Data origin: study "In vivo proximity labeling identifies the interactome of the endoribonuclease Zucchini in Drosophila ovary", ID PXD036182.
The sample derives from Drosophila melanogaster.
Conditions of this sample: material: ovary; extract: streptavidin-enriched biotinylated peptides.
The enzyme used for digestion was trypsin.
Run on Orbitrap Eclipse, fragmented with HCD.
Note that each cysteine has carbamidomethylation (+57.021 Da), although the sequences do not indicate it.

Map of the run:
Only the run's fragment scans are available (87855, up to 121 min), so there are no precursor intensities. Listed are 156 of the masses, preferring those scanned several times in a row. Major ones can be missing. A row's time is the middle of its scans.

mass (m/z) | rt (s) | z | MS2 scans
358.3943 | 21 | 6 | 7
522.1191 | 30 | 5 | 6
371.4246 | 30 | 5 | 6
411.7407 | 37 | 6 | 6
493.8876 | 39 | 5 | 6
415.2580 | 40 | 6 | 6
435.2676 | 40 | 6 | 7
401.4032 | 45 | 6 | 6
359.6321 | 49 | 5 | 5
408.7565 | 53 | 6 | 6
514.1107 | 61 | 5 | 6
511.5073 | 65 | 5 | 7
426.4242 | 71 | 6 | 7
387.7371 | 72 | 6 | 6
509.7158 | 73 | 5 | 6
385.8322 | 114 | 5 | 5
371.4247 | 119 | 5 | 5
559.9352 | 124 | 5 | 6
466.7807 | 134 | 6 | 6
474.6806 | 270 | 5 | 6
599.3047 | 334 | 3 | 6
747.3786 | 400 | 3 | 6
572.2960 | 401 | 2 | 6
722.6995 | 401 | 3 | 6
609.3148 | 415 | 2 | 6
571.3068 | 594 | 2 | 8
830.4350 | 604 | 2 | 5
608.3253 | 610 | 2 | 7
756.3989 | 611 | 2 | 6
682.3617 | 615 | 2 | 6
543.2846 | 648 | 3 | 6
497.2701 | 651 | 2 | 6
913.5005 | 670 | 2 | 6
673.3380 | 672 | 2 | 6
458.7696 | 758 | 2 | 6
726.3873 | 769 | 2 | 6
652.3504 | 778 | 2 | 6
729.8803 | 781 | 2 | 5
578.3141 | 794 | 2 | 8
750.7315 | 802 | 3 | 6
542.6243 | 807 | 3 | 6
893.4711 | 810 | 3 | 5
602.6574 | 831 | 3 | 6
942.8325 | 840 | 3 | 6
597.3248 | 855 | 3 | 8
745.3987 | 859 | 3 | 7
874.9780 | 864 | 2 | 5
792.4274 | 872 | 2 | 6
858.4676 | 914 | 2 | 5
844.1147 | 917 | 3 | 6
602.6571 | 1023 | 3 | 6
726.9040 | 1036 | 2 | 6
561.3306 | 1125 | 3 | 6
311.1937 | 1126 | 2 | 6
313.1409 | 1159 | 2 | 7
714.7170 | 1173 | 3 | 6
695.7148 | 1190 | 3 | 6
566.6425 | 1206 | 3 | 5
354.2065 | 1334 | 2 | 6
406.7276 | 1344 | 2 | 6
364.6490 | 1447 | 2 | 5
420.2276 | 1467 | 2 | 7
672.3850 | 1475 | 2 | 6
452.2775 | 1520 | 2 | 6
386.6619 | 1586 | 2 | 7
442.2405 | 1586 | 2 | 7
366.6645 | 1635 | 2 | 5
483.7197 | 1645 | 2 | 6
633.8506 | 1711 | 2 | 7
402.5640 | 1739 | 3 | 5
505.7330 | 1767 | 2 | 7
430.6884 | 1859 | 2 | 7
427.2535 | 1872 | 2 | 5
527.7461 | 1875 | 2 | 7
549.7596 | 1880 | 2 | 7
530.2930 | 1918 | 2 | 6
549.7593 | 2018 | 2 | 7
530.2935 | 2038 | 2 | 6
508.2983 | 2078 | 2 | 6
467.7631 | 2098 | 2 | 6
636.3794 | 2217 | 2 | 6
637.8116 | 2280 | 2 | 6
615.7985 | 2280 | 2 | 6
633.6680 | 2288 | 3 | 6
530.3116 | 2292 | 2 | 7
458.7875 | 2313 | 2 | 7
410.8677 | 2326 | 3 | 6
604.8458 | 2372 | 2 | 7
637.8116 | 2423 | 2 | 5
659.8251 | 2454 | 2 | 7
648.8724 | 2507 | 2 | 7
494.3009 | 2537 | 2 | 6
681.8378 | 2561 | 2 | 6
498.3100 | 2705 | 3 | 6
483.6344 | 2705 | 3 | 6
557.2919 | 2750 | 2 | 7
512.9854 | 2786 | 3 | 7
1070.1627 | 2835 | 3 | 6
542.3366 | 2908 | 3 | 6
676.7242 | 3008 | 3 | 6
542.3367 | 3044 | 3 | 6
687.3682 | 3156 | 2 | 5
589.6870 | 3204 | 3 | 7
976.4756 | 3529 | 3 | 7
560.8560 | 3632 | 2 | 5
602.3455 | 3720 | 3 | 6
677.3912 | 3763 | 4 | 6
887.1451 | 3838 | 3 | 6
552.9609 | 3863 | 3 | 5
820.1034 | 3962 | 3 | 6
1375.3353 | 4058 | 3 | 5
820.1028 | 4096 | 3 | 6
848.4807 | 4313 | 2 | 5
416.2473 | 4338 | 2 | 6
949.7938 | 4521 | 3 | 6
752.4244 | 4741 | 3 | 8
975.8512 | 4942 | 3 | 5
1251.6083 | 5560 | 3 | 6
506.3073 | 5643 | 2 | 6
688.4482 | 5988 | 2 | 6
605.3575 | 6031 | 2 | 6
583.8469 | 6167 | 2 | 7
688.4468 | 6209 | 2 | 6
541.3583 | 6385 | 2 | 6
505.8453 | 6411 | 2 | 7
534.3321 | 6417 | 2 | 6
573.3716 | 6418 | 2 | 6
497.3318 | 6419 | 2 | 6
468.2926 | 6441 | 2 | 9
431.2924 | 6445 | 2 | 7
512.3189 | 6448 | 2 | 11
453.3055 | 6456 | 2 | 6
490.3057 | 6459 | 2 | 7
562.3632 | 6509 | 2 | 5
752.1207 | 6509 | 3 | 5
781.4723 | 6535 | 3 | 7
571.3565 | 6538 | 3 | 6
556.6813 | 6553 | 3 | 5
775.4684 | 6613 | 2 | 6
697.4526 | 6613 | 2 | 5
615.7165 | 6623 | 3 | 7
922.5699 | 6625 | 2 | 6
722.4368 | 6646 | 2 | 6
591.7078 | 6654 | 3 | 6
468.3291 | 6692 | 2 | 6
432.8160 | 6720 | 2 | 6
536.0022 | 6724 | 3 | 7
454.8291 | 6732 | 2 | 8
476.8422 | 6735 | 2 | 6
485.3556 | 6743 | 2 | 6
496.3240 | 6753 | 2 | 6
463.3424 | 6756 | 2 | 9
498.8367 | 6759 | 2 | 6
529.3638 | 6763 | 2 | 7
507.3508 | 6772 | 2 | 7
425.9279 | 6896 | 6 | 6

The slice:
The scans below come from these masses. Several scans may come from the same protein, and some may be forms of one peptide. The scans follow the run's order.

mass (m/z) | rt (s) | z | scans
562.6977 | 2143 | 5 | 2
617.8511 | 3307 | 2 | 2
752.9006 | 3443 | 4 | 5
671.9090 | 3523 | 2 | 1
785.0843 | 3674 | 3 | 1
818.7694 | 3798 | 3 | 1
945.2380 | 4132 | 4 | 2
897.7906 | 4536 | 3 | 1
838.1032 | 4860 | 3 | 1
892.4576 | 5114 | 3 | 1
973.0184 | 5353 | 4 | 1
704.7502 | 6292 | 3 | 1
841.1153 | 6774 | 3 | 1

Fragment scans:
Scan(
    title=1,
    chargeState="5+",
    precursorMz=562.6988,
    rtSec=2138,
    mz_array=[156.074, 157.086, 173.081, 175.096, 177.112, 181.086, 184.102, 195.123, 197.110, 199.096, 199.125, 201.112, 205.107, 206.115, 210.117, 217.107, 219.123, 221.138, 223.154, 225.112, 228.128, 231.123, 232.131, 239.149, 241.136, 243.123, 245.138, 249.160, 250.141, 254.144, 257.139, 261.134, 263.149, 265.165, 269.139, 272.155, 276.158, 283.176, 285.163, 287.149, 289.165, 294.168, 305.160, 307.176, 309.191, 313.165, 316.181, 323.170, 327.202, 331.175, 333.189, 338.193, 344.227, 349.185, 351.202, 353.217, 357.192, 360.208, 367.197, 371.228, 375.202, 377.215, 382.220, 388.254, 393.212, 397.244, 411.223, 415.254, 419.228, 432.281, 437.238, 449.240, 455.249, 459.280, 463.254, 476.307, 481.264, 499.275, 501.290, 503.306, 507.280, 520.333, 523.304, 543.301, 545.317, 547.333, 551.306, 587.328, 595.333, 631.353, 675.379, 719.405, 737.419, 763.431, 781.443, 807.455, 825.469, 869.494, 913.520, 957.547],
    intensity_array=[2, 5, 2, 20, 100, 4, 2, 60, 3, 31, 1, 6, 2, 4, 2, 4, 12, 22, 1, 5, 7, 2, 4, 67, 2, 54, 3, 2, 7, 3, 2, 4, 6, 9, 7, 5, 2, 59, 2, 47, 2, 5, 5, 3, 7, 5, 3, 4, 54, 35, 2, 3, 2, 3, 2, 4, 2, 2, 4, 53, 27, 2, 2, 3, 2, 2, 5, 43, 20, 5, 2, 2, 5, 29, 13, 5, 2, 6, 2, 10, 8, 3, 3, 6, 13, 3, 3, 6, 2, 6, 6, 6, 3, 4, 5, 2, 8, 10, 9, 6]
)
Fragment annotation: none
Suggested sequence: not identified

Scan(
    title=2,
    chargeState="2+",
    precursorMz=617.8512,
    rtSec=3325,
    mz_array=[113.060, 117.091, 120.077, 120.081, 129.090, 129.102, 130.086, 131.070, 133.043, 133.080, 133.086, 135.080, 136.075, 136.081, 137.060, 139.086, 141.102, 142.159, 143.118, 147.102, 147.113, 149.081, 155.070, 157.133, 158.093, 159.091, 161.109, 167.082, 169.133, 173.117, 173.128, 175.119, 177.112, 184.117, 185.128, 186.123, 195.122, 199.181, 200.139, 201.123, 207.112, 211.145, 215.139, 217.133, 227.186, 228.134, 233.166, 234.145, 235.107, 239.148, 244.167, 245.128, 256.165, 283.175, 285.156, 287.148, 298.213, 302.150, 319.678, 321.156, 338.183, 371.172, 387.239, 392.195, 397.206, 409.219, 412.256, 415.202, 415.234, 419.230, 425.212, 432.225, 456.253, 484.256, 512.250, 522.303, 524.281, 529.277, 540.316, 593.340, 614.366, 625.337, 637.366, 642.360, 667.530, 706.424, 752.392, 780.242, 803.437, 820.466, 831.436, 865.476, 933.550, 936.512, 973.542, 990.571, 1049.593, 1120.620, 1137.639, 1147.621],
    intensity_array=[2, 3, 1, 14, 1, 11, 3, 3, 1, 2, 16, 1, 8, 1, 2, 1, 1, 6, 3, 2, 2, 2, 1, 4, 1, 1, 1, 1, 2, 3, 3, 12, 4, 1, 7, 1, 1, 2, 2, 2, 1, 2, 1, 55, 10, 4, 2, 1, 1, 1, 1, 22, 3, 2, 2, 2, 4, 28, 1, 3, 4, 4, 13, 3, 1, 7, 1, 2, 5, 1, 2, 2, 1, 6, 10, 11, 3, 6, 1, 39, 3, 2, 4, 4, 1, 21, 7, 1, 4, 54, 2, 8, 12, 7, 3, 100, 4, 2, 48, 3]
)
Fragment annotation: immonium F 120.08 | immonium Y 136.08 | internal IA-CO 157.13 | y_1-NH3+ 158.09 | y_1+ 175.12 | internal IA 185.13 | internal LN-CO 200.14 | internal AY-CO 207.11 | a_2+ 217.13 | internal LN 228.13 | internal AY 235.11 | b_2+ 245.13 | internal ALA 256.17 | internal GLN 285.16 | internal IAL 298.21 | b_3+ 302.15 | y_2-NH3+ 321.16 | y_2+ 338.18 | a_4+ 387.24 | y_3-NH3+ 392.20 | y_3+ 409.22 | internal LNIA 412.26 | b_4+ 415.23 | internal ALAY 419.23 | internal FGLN 432.23 | b_5-NH3+ 512.25 | y_4+ 522.30 | b_5+ 529.28 | y_5+ 593.34 | a_6+ 614.37 | b_6-NH3+ 625.34 | b_6+ 642.36 | y_6+ 706.42 | y_7-NH3+ 803.44 | y_7+ 820.47 | y_8+ 933.55 | y_9-NH3+ 973.54 | y_9+ 990.57 | y_10-NH3+ 1120.62 | y_10+ 1137.64
Suggested sequence: PFGLNIALAYR, probability 0.99
Protein: Translocon-associated protein subunit alpha (l(1)G0320, Q9W335)

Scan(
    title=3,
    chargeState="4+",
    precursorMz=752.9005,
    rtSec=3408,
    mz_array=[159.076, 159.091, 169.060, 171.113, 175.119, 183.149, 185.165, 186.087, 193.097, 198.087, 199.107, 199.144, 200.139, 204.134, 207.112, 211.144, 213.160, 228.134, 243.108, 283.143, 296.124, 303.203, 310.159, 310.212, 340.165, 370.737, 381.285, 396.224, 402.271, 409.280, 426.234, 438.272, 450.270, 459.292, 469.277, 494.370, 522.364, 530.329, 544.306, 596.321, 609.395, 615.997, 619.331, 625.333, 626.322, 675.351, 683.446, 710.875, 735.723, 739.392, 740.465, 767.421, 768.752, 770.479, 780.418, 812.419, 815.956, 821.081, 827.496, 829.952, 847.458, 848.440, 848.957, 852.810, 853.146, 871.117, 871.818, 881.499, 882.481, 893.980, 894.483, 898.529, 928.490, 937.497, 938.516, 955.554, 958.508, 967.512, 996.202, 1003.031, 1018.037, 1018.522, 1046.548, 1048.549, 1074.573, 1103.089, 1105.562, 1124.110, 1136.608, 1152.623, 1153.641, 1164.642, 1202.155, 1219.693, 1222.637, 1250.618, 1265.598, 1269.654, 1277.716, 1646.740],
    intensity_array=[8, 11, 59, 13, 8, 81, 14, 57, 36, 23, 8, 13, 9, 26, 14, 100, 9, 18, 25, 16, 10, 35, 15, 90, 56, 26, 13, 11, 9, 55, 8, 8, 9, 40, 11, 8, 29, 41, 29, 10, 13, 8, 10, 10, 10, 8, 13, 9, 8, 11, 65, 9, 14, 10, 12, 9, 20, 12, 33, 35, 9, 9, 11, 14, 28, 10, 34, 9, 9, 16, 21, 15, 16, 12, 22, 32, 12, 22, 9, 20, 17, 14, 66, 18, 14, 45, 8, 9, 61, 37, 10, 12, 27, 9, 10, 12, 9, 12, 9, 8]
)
Fragment annotation: none
Suggested sequence: none found

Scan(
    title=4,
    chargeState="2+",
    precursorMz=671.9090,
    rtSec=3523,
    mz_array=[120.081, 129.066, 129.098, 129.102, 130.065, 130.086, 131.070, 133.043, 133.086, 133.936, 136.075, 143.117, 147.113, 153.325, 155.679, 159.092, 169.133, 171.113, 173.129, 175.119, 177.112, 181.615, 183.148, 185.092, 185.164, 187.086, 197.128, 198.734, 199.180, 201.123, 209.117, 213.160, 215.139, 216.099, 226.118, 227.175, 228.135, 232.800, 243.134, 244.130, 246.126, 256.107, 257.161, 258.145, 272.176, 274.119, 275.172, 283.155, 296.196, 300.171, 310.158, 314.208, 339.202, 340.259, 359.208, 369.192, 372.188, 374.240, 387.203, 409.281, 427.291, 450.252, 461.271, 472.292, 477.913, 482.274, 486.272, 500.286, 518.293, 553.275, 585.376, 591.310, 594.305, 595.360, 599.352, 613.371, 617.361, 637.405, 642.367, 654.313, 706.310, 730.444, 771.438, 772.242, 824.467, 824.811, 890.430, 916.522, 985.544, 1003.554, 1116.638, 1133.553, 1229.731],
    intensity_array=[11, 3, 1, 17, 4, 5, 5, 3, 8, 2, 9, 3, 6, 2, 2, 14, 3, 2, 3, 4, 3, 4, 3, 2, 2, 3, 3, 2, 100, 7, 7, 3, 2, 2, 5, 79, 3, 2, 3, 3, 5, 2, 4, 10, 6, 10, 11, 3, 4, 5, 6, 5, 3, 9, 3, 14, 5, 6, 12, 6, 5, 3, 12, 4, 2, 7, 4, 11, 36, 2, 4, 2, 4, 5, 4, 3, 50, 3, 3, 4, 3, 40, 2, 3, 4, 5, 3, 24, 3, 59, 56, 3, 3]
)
Fragment annotation: y_1-H2O+ 129.10 | y_1-NH3+ 130.09 | y_1+ 147.11 | immonium W 159.09 | internal IS-CO 173.13 | internal IV-CO 185.16 | a_2+ 199.18 | internal IS 201.12 | internal IV 213.16 | internal VGS-H2O 226.12 | b_2+ 227.18 | internal VQ 228.14 | internal VGS 244.13 | internal SW-CO 246.13 | internal SW-H2O 256.11 | y_2-H2O+ 257.16 | y_2-NH3+ 258.15 | internal WI-CO 272.18 | internal SW 274.12 | y_2+ 275.17 | internal IIS-H2O 296.20 | internal WI 300.17 | internal IIS 314.21 | b_3+ 340.26 | internal ISW-H2O 369.19 | internal GSVQ 372.19 | y_3+ 374.24 | internal ISW 387.20 | b_4-H2O+ 409.28 | b_4+ 427.29 | y_8-NH3++ 450.25 | y_4+ 461.27 | internal SWIV 486.27 | y_5-H2O+ 500.29 | y_5+ 518.29 | a_5+ 585.38 | b_5-H2O+ 595.36 | y_6-H2O+ 599.35 | b_5+ 613.37 | y_6+ 617.36 | y_7+ 730.44 | y_8+ 916.52 | y_9-H2O+ 985.54 | y_9+ 1003.55 | y_10+ 1116.64 | y_11+ 1229.73
Suggested sequence: IIISWIVGSVQK, probability 0.99
Protein: Without children, isoform B (woc, A8JRE3)

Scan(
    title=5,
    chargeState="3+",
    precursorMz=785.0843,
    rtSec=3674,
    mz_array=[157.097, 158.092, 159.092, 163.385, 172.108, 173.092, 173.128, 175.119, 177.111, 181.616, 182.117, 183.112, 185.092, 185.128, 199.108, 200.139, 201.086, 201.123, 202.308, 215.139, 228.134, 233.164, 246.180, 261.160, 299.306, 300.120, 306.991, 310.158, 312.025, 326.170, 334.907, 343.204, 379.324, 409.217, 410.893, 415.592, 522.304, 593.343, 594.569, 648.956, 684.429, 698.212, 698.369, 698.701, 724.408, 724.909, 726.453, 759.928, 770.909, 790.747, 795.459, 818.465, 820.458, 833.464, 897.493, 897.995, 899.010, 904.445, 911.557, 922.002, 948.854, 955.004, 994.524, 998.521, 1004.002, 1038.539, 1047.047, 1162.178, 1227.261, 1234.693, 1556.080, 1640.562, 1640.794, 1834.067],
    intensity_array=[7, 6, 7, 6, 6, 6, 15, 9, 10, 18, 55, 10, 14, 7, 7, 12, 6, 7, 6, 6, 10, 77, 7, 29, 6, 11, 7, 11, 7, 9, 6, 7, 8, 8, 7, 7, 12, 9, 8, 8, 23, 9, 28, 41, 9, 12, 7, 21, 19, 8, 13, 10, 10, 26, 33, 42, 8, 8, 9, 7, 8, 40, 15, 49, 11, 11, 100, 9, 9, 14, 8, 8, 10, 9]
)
Relative to scan 2, the neutral mass is about 1118.54 Da heavier. The peaks in common include scan 2's y_1+, y_3+, y_4+, y_5+ and y_7+.
Fragment annotation: internal PS-CO 157.10 | y_1-NH3+ 158.09 | y_1+ 175.12 | internal PS 185.09 | internal IA 185.13 | internal LN-CO 200.14 | internal LN 228.13 | a_2+ 233.16 | b_2+ 261.16 | internal PSD 300.12 | y_3+ 409.22 | y_4+ 522.30 | y_5+ 593.34 | y_19+++ 698.37 | y_19+++ isotope 698.70 | y_13++ 724.41 | y_13++ isotope 724.91 | y_14++ 759.93 | y_7+ 820.46 | y_15++ 833.46 | y_16++ 897.49 | y_16++ isotope 898.00 | y_17++ 955.00 | y_18++ 998.52 | y_19-NH3++ 1038.54 | y_19++ 1047.05 | y_11+ 1234.69
Suggested sequence: FLPSDQFAGRPFGLNIALAYR, probability 0.99
Protein: Translocon-associated protein subunit alpha (l(1)G0320, Q9W335)

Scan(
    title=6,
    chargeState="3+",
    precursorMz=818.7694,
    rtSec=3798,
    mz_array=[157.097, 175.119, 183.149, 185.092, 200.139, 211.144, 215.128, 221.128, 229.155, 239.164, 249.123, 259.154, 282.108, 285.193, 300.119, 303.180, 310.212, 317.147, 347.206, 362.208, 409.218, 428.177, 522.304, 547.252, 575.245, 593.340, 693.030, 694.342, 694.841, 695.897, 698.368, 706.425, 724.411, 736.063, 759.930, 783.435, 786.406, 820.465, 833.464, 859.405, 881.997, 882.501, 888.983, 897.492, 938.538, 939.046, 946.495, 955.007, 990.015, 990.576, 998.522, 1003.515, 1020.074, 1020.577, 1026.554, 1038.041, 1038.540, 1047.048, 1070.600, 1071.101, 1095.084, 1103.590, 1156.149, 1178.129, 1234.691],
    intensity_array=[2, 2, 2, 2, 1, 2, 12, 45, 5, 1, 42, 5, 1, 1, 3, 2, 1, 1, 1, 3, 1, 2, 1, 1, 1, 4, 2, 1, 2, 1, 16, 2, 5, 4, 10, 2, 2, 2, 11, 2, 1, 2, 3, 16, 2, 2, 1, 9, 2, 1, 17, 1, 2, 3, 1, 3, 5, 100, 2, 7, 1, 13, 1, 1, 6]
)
Relative to scan 5, the neutral mass is about 101.06 Da heavier. Recurring here: scan 5's y_13++, y_14++, y_15++, y_16++, y_17++, y_18++, y_19++ and y_19+++. Shifted by that mass: that scan's b_2+ to 362.21 (b_3+ here).
Fragment annotation: internal PS-CO 157.10 | y_1+ 175.12 | internal LP-CO 183.15 | internal PS 185.09 | internal LP 211.14 | a_2+ 221.13 | b_2+ 249.12 | internal PSD-H2O 282.11 | internal PSD 300.12 | b_3+ 362.21 | y_3+ 409.22 | internal PSDQ 428.18 | y_4+ 522.30 | internal PSDQF 575.25 | y_5+ 593.34 | y_12++ 695.90 | y_19+++ 698.37 | y_6+ 706.43 | y_13++ 724.41 | y_20+++ 736.06 | y_14++ 759.93 | y_7+ 820.47 | y_15++ 833.46 | y_16-NH3++ 888.98 | y_16++ 897.49 | y_17-NH3++ 946.50 | y_17++ 955.01 | y_18-NH3++ 990.02 | y_9+ 990.58 | y_18++ 998.52 | y_19-H2O++ 1038.04 | y_19-NH3++ 1038.54 | y_19++ 1047.05 | y_20-NH3++ 1095.08 | y_20++ 1103.59 | y_11+ 1234.69
Suggested sequence: TFLPSDQFAGRPFGLNIALAYR, probability 0.99
Protein: Translocon-associated protein subunit alpha (l(1)G0320, Q9W335)

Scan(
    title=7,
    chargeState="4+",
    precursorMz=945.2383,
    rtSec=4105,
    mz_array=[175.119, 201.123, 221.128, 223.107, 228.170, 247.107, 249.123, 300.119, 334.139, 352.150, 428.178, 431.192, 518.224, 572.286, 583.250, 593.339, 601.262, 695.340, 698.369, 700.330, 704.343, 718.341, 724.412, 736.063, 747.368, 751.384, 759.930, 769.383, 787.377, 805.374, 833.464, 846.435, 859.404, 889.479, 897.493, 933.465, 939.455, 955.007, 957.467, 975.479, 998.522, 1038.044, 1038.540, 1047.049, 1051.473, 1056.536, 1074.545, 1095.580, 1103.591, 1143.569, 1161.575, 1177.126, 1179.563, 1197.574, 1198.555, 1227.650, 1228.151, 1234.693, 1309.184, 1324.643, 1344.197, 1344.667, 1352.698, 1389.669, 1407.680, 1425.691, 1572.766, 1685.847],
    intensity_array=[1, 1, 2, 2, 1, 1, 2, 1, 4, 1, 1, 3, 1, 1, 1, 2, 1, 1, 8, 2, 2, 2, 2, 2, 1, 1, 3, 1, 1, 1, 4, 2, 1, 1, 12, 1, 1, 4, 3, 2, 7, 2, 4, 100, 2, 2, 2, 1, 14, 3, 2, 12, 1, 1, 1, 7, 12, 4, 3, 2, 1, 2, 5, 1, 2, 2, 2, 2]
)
Compared with scan 6, the neutral mass is about 1323.64 Da heavier. The peaks in common include scan 6's y_15++, y_16++, y_17++, y_18++, y_19++, y_19+++, y_20++ and y_20+++. Moved by the same mass: scan 6's b_2+ to 1572.77 (b_14+ here), b_3+ to 1685.85 (b_15+ here).
Fragment annotation: y_1+ 175.12 | a_2+ 201.12 | internal TF-CO 221.13 | internal VK 228.17 | internal TF 249.12 | internal PSD 300.12 | internal GFE 334.14 | internal SYT 352.15 | internal PSDQ 428.18 | internal PGFE 431.19 | internal PGFES 518.22 | b_11-H2O++ 572.29 | y_5+ 593.34 | y_19+++ 698.37 | b_13-H2O++ 704.34 | y_13++ 724.41 | y_20+++ 736.06 | y_14++ 759.93 | b_7-H2O+ 769.38 | y_15++ 833.46 | y_16++ 897.49 | y_17++ 955.01 | b_9-H2O+ 957.47 | b_9+ 975.48 | y_18++ 998.52 | y_19-H2O++ 1038.04 | y_19-NH3++ 1038.54 | y_19++ 1047.05 | b_10-H2O+ 1056.54 | b_10+ 1074.55 | y_20++ 1103.59 | b_11-H2O+ 1143.57 | b_11+ 1161.58 | y_21++ 1177.13 | y_22++ 1227.65 | y_22++ isotope 1228.15 | y_11+ 1234.69 | y_23++ 1309.18 | b_12+ 1324.64 | y_24++ 1352.70 | b_13-H2O+ 1407.68 | b_13+ 1425.69 | b_14+ 1572.77 | b_15+ 1685.85
Suggested sequence: EVKPGFESTVSYTFLPSDQFAGRPFGLNIALAYR, probability 0.90
Protein: Translocon-associated protein subunit alpha (l(1)G0320, Q9W335)

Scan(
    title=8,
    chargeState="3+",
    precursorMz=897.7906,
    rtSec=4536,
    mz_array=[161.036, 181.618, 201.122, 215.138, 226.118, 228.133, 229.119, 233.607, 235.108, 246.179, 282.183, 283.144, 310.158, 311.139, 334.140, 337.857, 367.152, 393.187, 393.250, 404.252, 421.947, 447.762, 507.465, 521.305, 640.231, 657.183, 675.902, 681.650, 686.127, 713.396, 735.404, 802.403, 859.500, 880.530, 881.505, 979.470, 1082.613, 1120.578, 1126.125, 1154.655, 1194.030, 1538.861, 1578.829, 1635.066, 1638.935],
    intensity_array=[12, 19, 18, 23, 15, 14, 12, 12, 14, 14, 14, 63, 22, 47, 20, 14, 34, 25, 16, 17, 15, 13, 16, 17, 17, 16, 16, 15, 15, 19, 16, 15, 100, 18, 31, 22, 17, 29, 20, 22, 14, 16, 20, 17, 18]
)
Fragment annotation: y_2+ 246.18 | a_2+ 283.14 | b_2+ 311.14 | internal DFA 334.14 | y_3+ 393.25 | y_4+ 521.31 | internal PQLQFV 713.40 | y_7+ 859.50 | y_9+ 1120.58 | y_13+ 1578.83
Suggested sequence: YFIDFALENPTFLNM(ox)PQLQFVK, probability 0.90
Protein: Hsc70-interacting protein 2 (HIP-R, Q86DS1)

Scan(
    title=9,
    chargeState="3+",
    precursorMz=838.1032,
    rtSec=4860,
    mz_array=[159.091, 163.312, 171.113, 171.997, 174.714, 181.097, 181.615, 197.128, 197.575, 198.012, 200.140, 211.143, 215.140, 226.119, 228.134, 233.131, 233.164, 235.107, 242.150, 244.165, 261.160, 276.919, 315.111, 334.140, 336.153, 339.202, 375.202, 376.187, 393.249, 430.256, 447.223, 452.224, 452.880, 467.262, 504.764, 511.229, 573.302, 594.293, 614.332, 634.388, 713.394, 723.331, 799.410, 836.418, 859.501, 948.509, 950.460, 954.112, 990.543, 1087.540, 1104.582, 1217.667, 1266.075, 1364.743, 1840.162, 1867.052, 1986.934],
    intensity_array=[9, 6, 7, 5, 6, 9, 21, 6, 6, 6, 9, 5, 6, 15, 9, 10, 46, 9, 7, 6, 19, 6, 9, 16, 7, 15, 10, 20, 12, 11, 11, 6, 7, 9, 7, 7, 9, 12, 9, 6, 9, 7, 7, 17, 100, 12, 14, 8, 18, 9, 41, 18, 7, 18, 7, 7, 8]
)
Fragment annotation: y_3++ 197.13 | internal LN-CO 200.14 | internal PQ 226.12 | internal LN 228.13 | a_2+ 233.16 | internal QL 242.15 | b_2+ 261.16 | internal DFA 334.14 | internal PQL 339.20 | internal FLN 375.20 | b_3+ 376.19 | y_3+ 393.25 | y_7++ 430.26 | internal IDFA 447.22 | internal PQLQ 467.26 | internal PTFLN 573.30 | b_5+ 594.29 | internal PQLQF 614.33 | y_5+ 634.39 | internal PQLQFV 713.39 | b_7+ 836.42 | y_7+ 859.50 | b_8+ 950.46 | y_8+ 990.54 | y_9+ 1104.58 | y_10+ 1217.67 | y_11+ 1364.74
Suggested sequence: FIDFALENPTFLNMPQLQFVK, probability 0.99
Protein: Hsc70-interacting protein 2 (HIP-R, Q86DS1)

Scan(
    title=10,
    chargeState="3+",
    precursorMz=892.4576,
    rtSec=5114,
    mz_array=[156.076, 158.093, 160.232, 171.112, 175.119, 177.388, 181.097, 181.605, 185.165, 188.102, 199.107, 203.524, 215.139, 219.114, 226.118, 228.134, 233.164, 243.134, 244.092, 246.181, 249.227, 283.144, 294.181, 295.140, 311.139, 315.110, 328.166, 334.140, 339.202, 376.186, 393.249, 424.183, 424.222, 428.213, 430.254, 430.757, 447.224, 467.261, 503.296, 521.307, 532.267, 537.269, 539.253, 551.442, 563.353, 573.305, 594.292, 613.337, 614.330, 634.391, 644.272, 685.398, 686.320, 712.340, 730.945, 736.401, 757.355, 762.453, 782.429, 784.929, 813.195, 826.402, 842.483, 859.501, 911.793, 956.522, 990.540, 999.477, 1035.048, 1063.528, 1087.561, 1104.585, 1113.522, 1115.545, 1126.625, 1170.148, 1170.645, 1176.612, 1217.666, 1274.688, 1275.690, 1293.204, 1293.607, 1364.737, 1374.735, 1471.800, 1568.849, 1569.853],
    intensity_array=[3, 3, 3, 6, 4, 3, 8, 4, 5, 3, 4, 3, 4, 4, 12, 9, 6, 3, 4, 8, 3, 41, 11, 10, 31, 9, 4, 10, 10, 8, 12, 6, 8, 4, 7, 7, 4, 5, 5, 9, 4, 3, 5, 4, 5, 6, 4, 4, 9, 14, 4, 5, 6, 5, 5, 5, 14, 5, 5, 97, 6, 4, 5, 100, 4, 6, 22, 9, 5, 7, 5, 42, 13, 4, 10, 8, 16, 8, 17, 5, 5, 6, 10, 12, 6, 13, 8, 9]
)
Compared with scan 8, this peptide measures about 16.00 Da lighter. Shared peaks include that scan's b_2+, y_2+, y_3+, y_4+ and y_7+. Moved by the same mass: that scan's y_9+ to 1104.59.
Fragment annotation: internal PT-CO 171.11 | internal PT-H2O 181.10 | internal PT 199.11 | internal LE-CO 215.14 | internal FA 219.11 | internal PQ 226.12 | internal LN 228.13 | internal LE 243.13 | internal EN 244.09 | y_2+ 246.18 | a_2+ 283.14 | b_2+ 311.14 | internal DFA 334.14 | internal PQL 339.20 | internal FID 376.19 | y_3+ 393.25 | b_3+ 424.22 | internal ALEN 428.21 | y_7++ 430.25 | y_7++ isotope 430.76 | internal IDFA 447.22 | internal PQLQ 467.26 | y_4-H2O+ 503.30 | y_4+ 521.31 | b_4+ 539.25 | internal PTFLN 573.31 | internal PQLQF 614.33 | y_5+ 634.39 | b_5+ 686.32 | b_6+ 757.36 | y_6+ 762.45 | y_7-NH3+ 842.48 | y_7+ 859.50 | y_8+ 990.54 | b_8+ 999.48 | y_9-NH3+ 1087.56 | y_9+ 1104.59 | b_9+ 1113.52 | y_10+ 1217.67 | b_11-H2O+ 1293.61 | y_11+ 1364.74
Suggested sequence: YFIDFALENPTFLNMPQLQFVK, probability 0.99
Protein: Hsc70-interacting protein 2 (HIP-R, Q86DS1)

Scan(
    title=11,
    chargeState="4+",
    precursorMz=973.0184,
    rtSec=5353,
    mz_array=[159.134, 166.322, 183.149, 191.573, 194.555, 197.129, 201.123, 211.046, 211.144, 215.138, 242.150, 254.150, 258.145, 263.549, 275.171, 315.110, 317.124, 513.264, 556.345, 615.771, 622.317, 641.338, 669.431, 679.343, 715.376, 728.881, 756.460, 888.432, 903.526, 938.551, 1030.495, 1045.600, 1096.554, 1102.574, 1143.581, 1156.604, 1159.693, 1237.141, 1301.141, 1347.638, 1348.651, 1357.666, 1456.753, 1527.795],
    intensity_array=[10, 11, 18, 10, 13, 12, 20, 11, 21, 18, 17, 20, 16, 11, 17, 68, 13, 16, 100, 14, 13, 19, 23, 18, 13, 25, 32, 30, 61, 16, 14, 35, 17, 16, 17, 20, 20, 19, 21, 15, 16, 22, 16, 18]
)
Fragment annotation: internal LP-CO 183.15 | internal TL-H2O 197.13 | a_2+ 201.12 | internal LP 211.14 | internal TL 215.14 | internal IQ 242.15 | y_2-NH3+ 258.15 | y_2+ 275.17 | y_5+ 556.35 | b_11++ 622.32 | b_5+ 641.34 | y_6+ 669.43 | b_13++ 679.34 | b_14++ 728.88 | y_7+ 756.46 | y_8+ 903.53 | b_20++ 1030.50 | y_10+ 1045.60 | b_10+ 1096.55 | b_22++ 1143.58 | b_26-NH3++ 1301.14 | b_13+ 1357.67 | b_14+ 1456.75 | b_15+ 1527.80
Suggested sequence: VEQQRPTLSGFGGVASEGCVLLTSSGLLAAFSLPAIQK, probability 0.90
Protein: Mediator of RNA polymerase II transcription subunit 16 (MED16, Q9W278)

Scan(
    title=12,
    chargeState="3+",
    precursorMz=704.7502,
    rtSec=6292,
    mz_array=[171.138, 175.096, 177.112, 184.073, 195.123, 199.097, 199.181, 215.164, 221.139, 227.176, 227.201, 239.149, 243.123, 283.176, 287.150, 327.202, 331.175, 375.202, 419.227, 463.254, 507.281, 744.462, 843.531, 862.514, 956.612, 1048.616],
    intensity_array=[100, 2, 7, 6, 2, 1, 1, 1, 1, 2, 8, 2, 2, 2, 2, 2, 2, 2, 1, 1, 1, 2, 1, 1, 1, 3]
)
Fragment annotation: a_2+ 199.18 | b_2+ 227.18 | y_7+ 744.46 | y_8+ 843.53 | y_9+ 956.61
Suggested sequence: LLTPIESALAM(ox)LVNLASVLK, probability 0.60; another sequence or form, probability 0.40
Protein: HEAT repeat-containing protein 5A (Heatr5, A0A0B4KGF6), if the peptide is right

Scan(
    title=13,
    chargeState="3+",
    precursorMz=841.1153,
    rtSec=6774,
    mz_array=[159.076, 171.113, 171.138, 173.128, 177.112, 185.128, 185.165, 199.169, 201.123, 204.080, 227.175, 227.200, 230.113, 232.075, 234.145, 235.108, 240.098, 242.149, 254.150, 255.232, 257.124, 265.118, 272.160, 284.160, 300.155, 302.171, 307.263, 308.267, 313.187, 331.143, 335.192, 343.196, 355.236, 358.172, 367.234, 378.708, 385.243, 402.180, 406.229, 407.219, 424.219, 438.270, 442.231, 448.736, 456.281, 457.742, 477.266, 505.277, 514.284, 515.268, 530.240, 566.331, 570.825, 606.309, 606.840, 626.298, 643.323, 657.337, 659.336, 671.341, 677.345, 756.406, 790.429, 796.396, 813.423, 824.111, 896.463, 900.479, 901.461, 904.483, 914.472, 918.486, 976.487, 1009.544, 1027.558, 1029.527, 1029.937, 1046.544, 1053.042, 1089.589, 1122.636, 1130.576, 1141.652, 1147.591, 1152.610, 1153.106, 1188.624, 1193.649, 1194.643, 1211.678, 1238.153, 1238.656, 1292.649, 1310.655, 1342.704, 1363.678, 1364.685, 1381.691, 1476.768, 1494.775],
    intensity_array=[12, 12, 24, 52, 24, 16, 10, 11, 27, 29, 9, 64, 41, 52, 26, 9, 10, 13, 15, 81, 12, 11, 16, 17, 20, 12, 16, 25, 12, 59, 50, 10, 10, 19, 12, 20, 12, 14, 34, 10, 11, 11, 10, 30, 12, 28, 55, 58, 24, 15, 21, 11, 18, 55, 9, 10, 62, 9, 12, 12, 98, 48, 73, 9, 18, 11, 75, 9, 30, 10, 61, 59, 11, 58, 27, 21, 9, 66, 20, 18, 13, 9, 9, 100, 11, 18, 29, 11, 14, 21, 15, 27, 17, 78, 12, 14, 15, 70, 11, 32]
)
Fragment annotation: internal GT 159.08 | internal AV 171.11 | internal LA 185.13 | a_2+ 204.08 | internal LL 227.18 | internal TQ 230.11 | b_2+ 232.08 | y_2+ 234.15 | internal AY 235.11 | internal QL 242.15 | internal LGT-H2O 254.15 | internal QQ 257.12 | internal YT 265.12 | internal LGT 272.16 | internal AQL 313.19 | b_3+ 331.14 | y_3+ 335.19 | internal QLL 355.24 | internal TQQ 358.17 | internal LLGT 385.24 | b_4+ 402.18 | y_4+ 406.23 | internal QLAE 442.23 | y_5+ 477.27 | y_10-NH3++ 515.27 | b_5+ 530.24 | y_6+ 606.31 | b_6-NH3+ 626.30 | b_6+ 643.32 | y_7-H2O+ 659.34 | y_7+ 677.35 | b_7+ 756.41 | y_8+ 790.43 | b_8-NH3+ 796.40 | b_8+ 813.42 | b_9-H2O+ 896.46 | y_9-H2O+ 900.48 | y_9-NH3+ 901.46 | b_9+ 914.47 | y_9+ 918.49 | b_10-H2O+ 1009.54 | b_10+ 1027.56 | y_10-NH3+ 1029.53 | y_10+ 1046.54 | b_11-H2O+ 1122.64 | y_11-NH3+ 1130.58 | y_11+ 1147.59 | b_12-NH3+ 1194.64 | b_12+ 1211.68 | y_12-H2O+ 1292.65 | y_12+ 1310.66 | y_13-H2O+ 1363.68 | y_13-H2O+ isotope 1364.69 | y_13+ 1381.69 | y_14-H2O+ 1476.77 | y_14+ 1494.78
Suggested sequence: CAVAQLLGTLLAYTQQLAEAATSK, probability 0.99
Protein: HEAT repeat-containing protein 5A (Heatr5, A0A0B4KGF6)

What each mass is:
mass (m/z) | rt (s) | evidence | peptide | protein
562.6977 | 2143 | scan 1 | unlabelled | -
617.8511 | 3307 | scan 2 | PFGLNIALAYR | Translocon-associated protein subunit alpha (Q9W335)
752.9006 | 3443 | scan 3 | unlabelled | -
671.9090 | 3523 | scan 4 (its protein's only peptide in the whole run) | IIISWIVGSVQK | woc (rests on one peptide)
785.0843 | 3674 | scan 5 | FLPSDQFAGRPFGLNIALAYR | Translocon-associated protein subunit alpha (Q9W335)
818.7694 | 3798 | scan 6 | TFLPSDQFAGRPFGLNIALAYR | Translocon-associated protein subunit alpha (Q9W335)
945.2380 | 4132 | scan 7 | EVKPGFESTVSYTFLPSDQFAGRPFGLNIALAYR | Translocon-associated protein subunit alpha (Q9W335)
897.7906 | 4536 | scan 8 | YFIDFALENPTFLNM(ox)PQLQFVK | HIP-R
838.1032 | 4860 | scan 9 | FIDFALENPTFLNMPQLQFVK | HIP-R
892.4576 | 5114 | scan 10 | YFIDFALENPTFLNMPQLQFVK | HIP-R
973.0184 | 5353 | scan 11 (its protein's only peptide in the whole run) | VEQQRPTLSGFGGVASEGCVLLTSSGLLAAFSLPAIQK | MED16 (rests on one peptide)
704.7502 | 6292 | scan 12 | LLTPIESALAM(ox)LVNLASVLK (uncertain) | Heatr5, if the peptide is right
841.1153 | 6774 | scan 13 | CAVAQLLGTLLAYTQQLAEAATSK | Heatr5

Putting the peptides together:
- Scans 2, 5, 6 and 7: 4 peptides of Translocon-associated protein subunit alpha (l(1)G0320, Q9W335). These scans cover residues 137-170 of its 302 residues.
- Scans 8, 9 and 10: 2 peptides of Hsc70-interacting protein 2 (HIP-R, Q86DS1). These scans cover residues 15-36 of its 377 residues.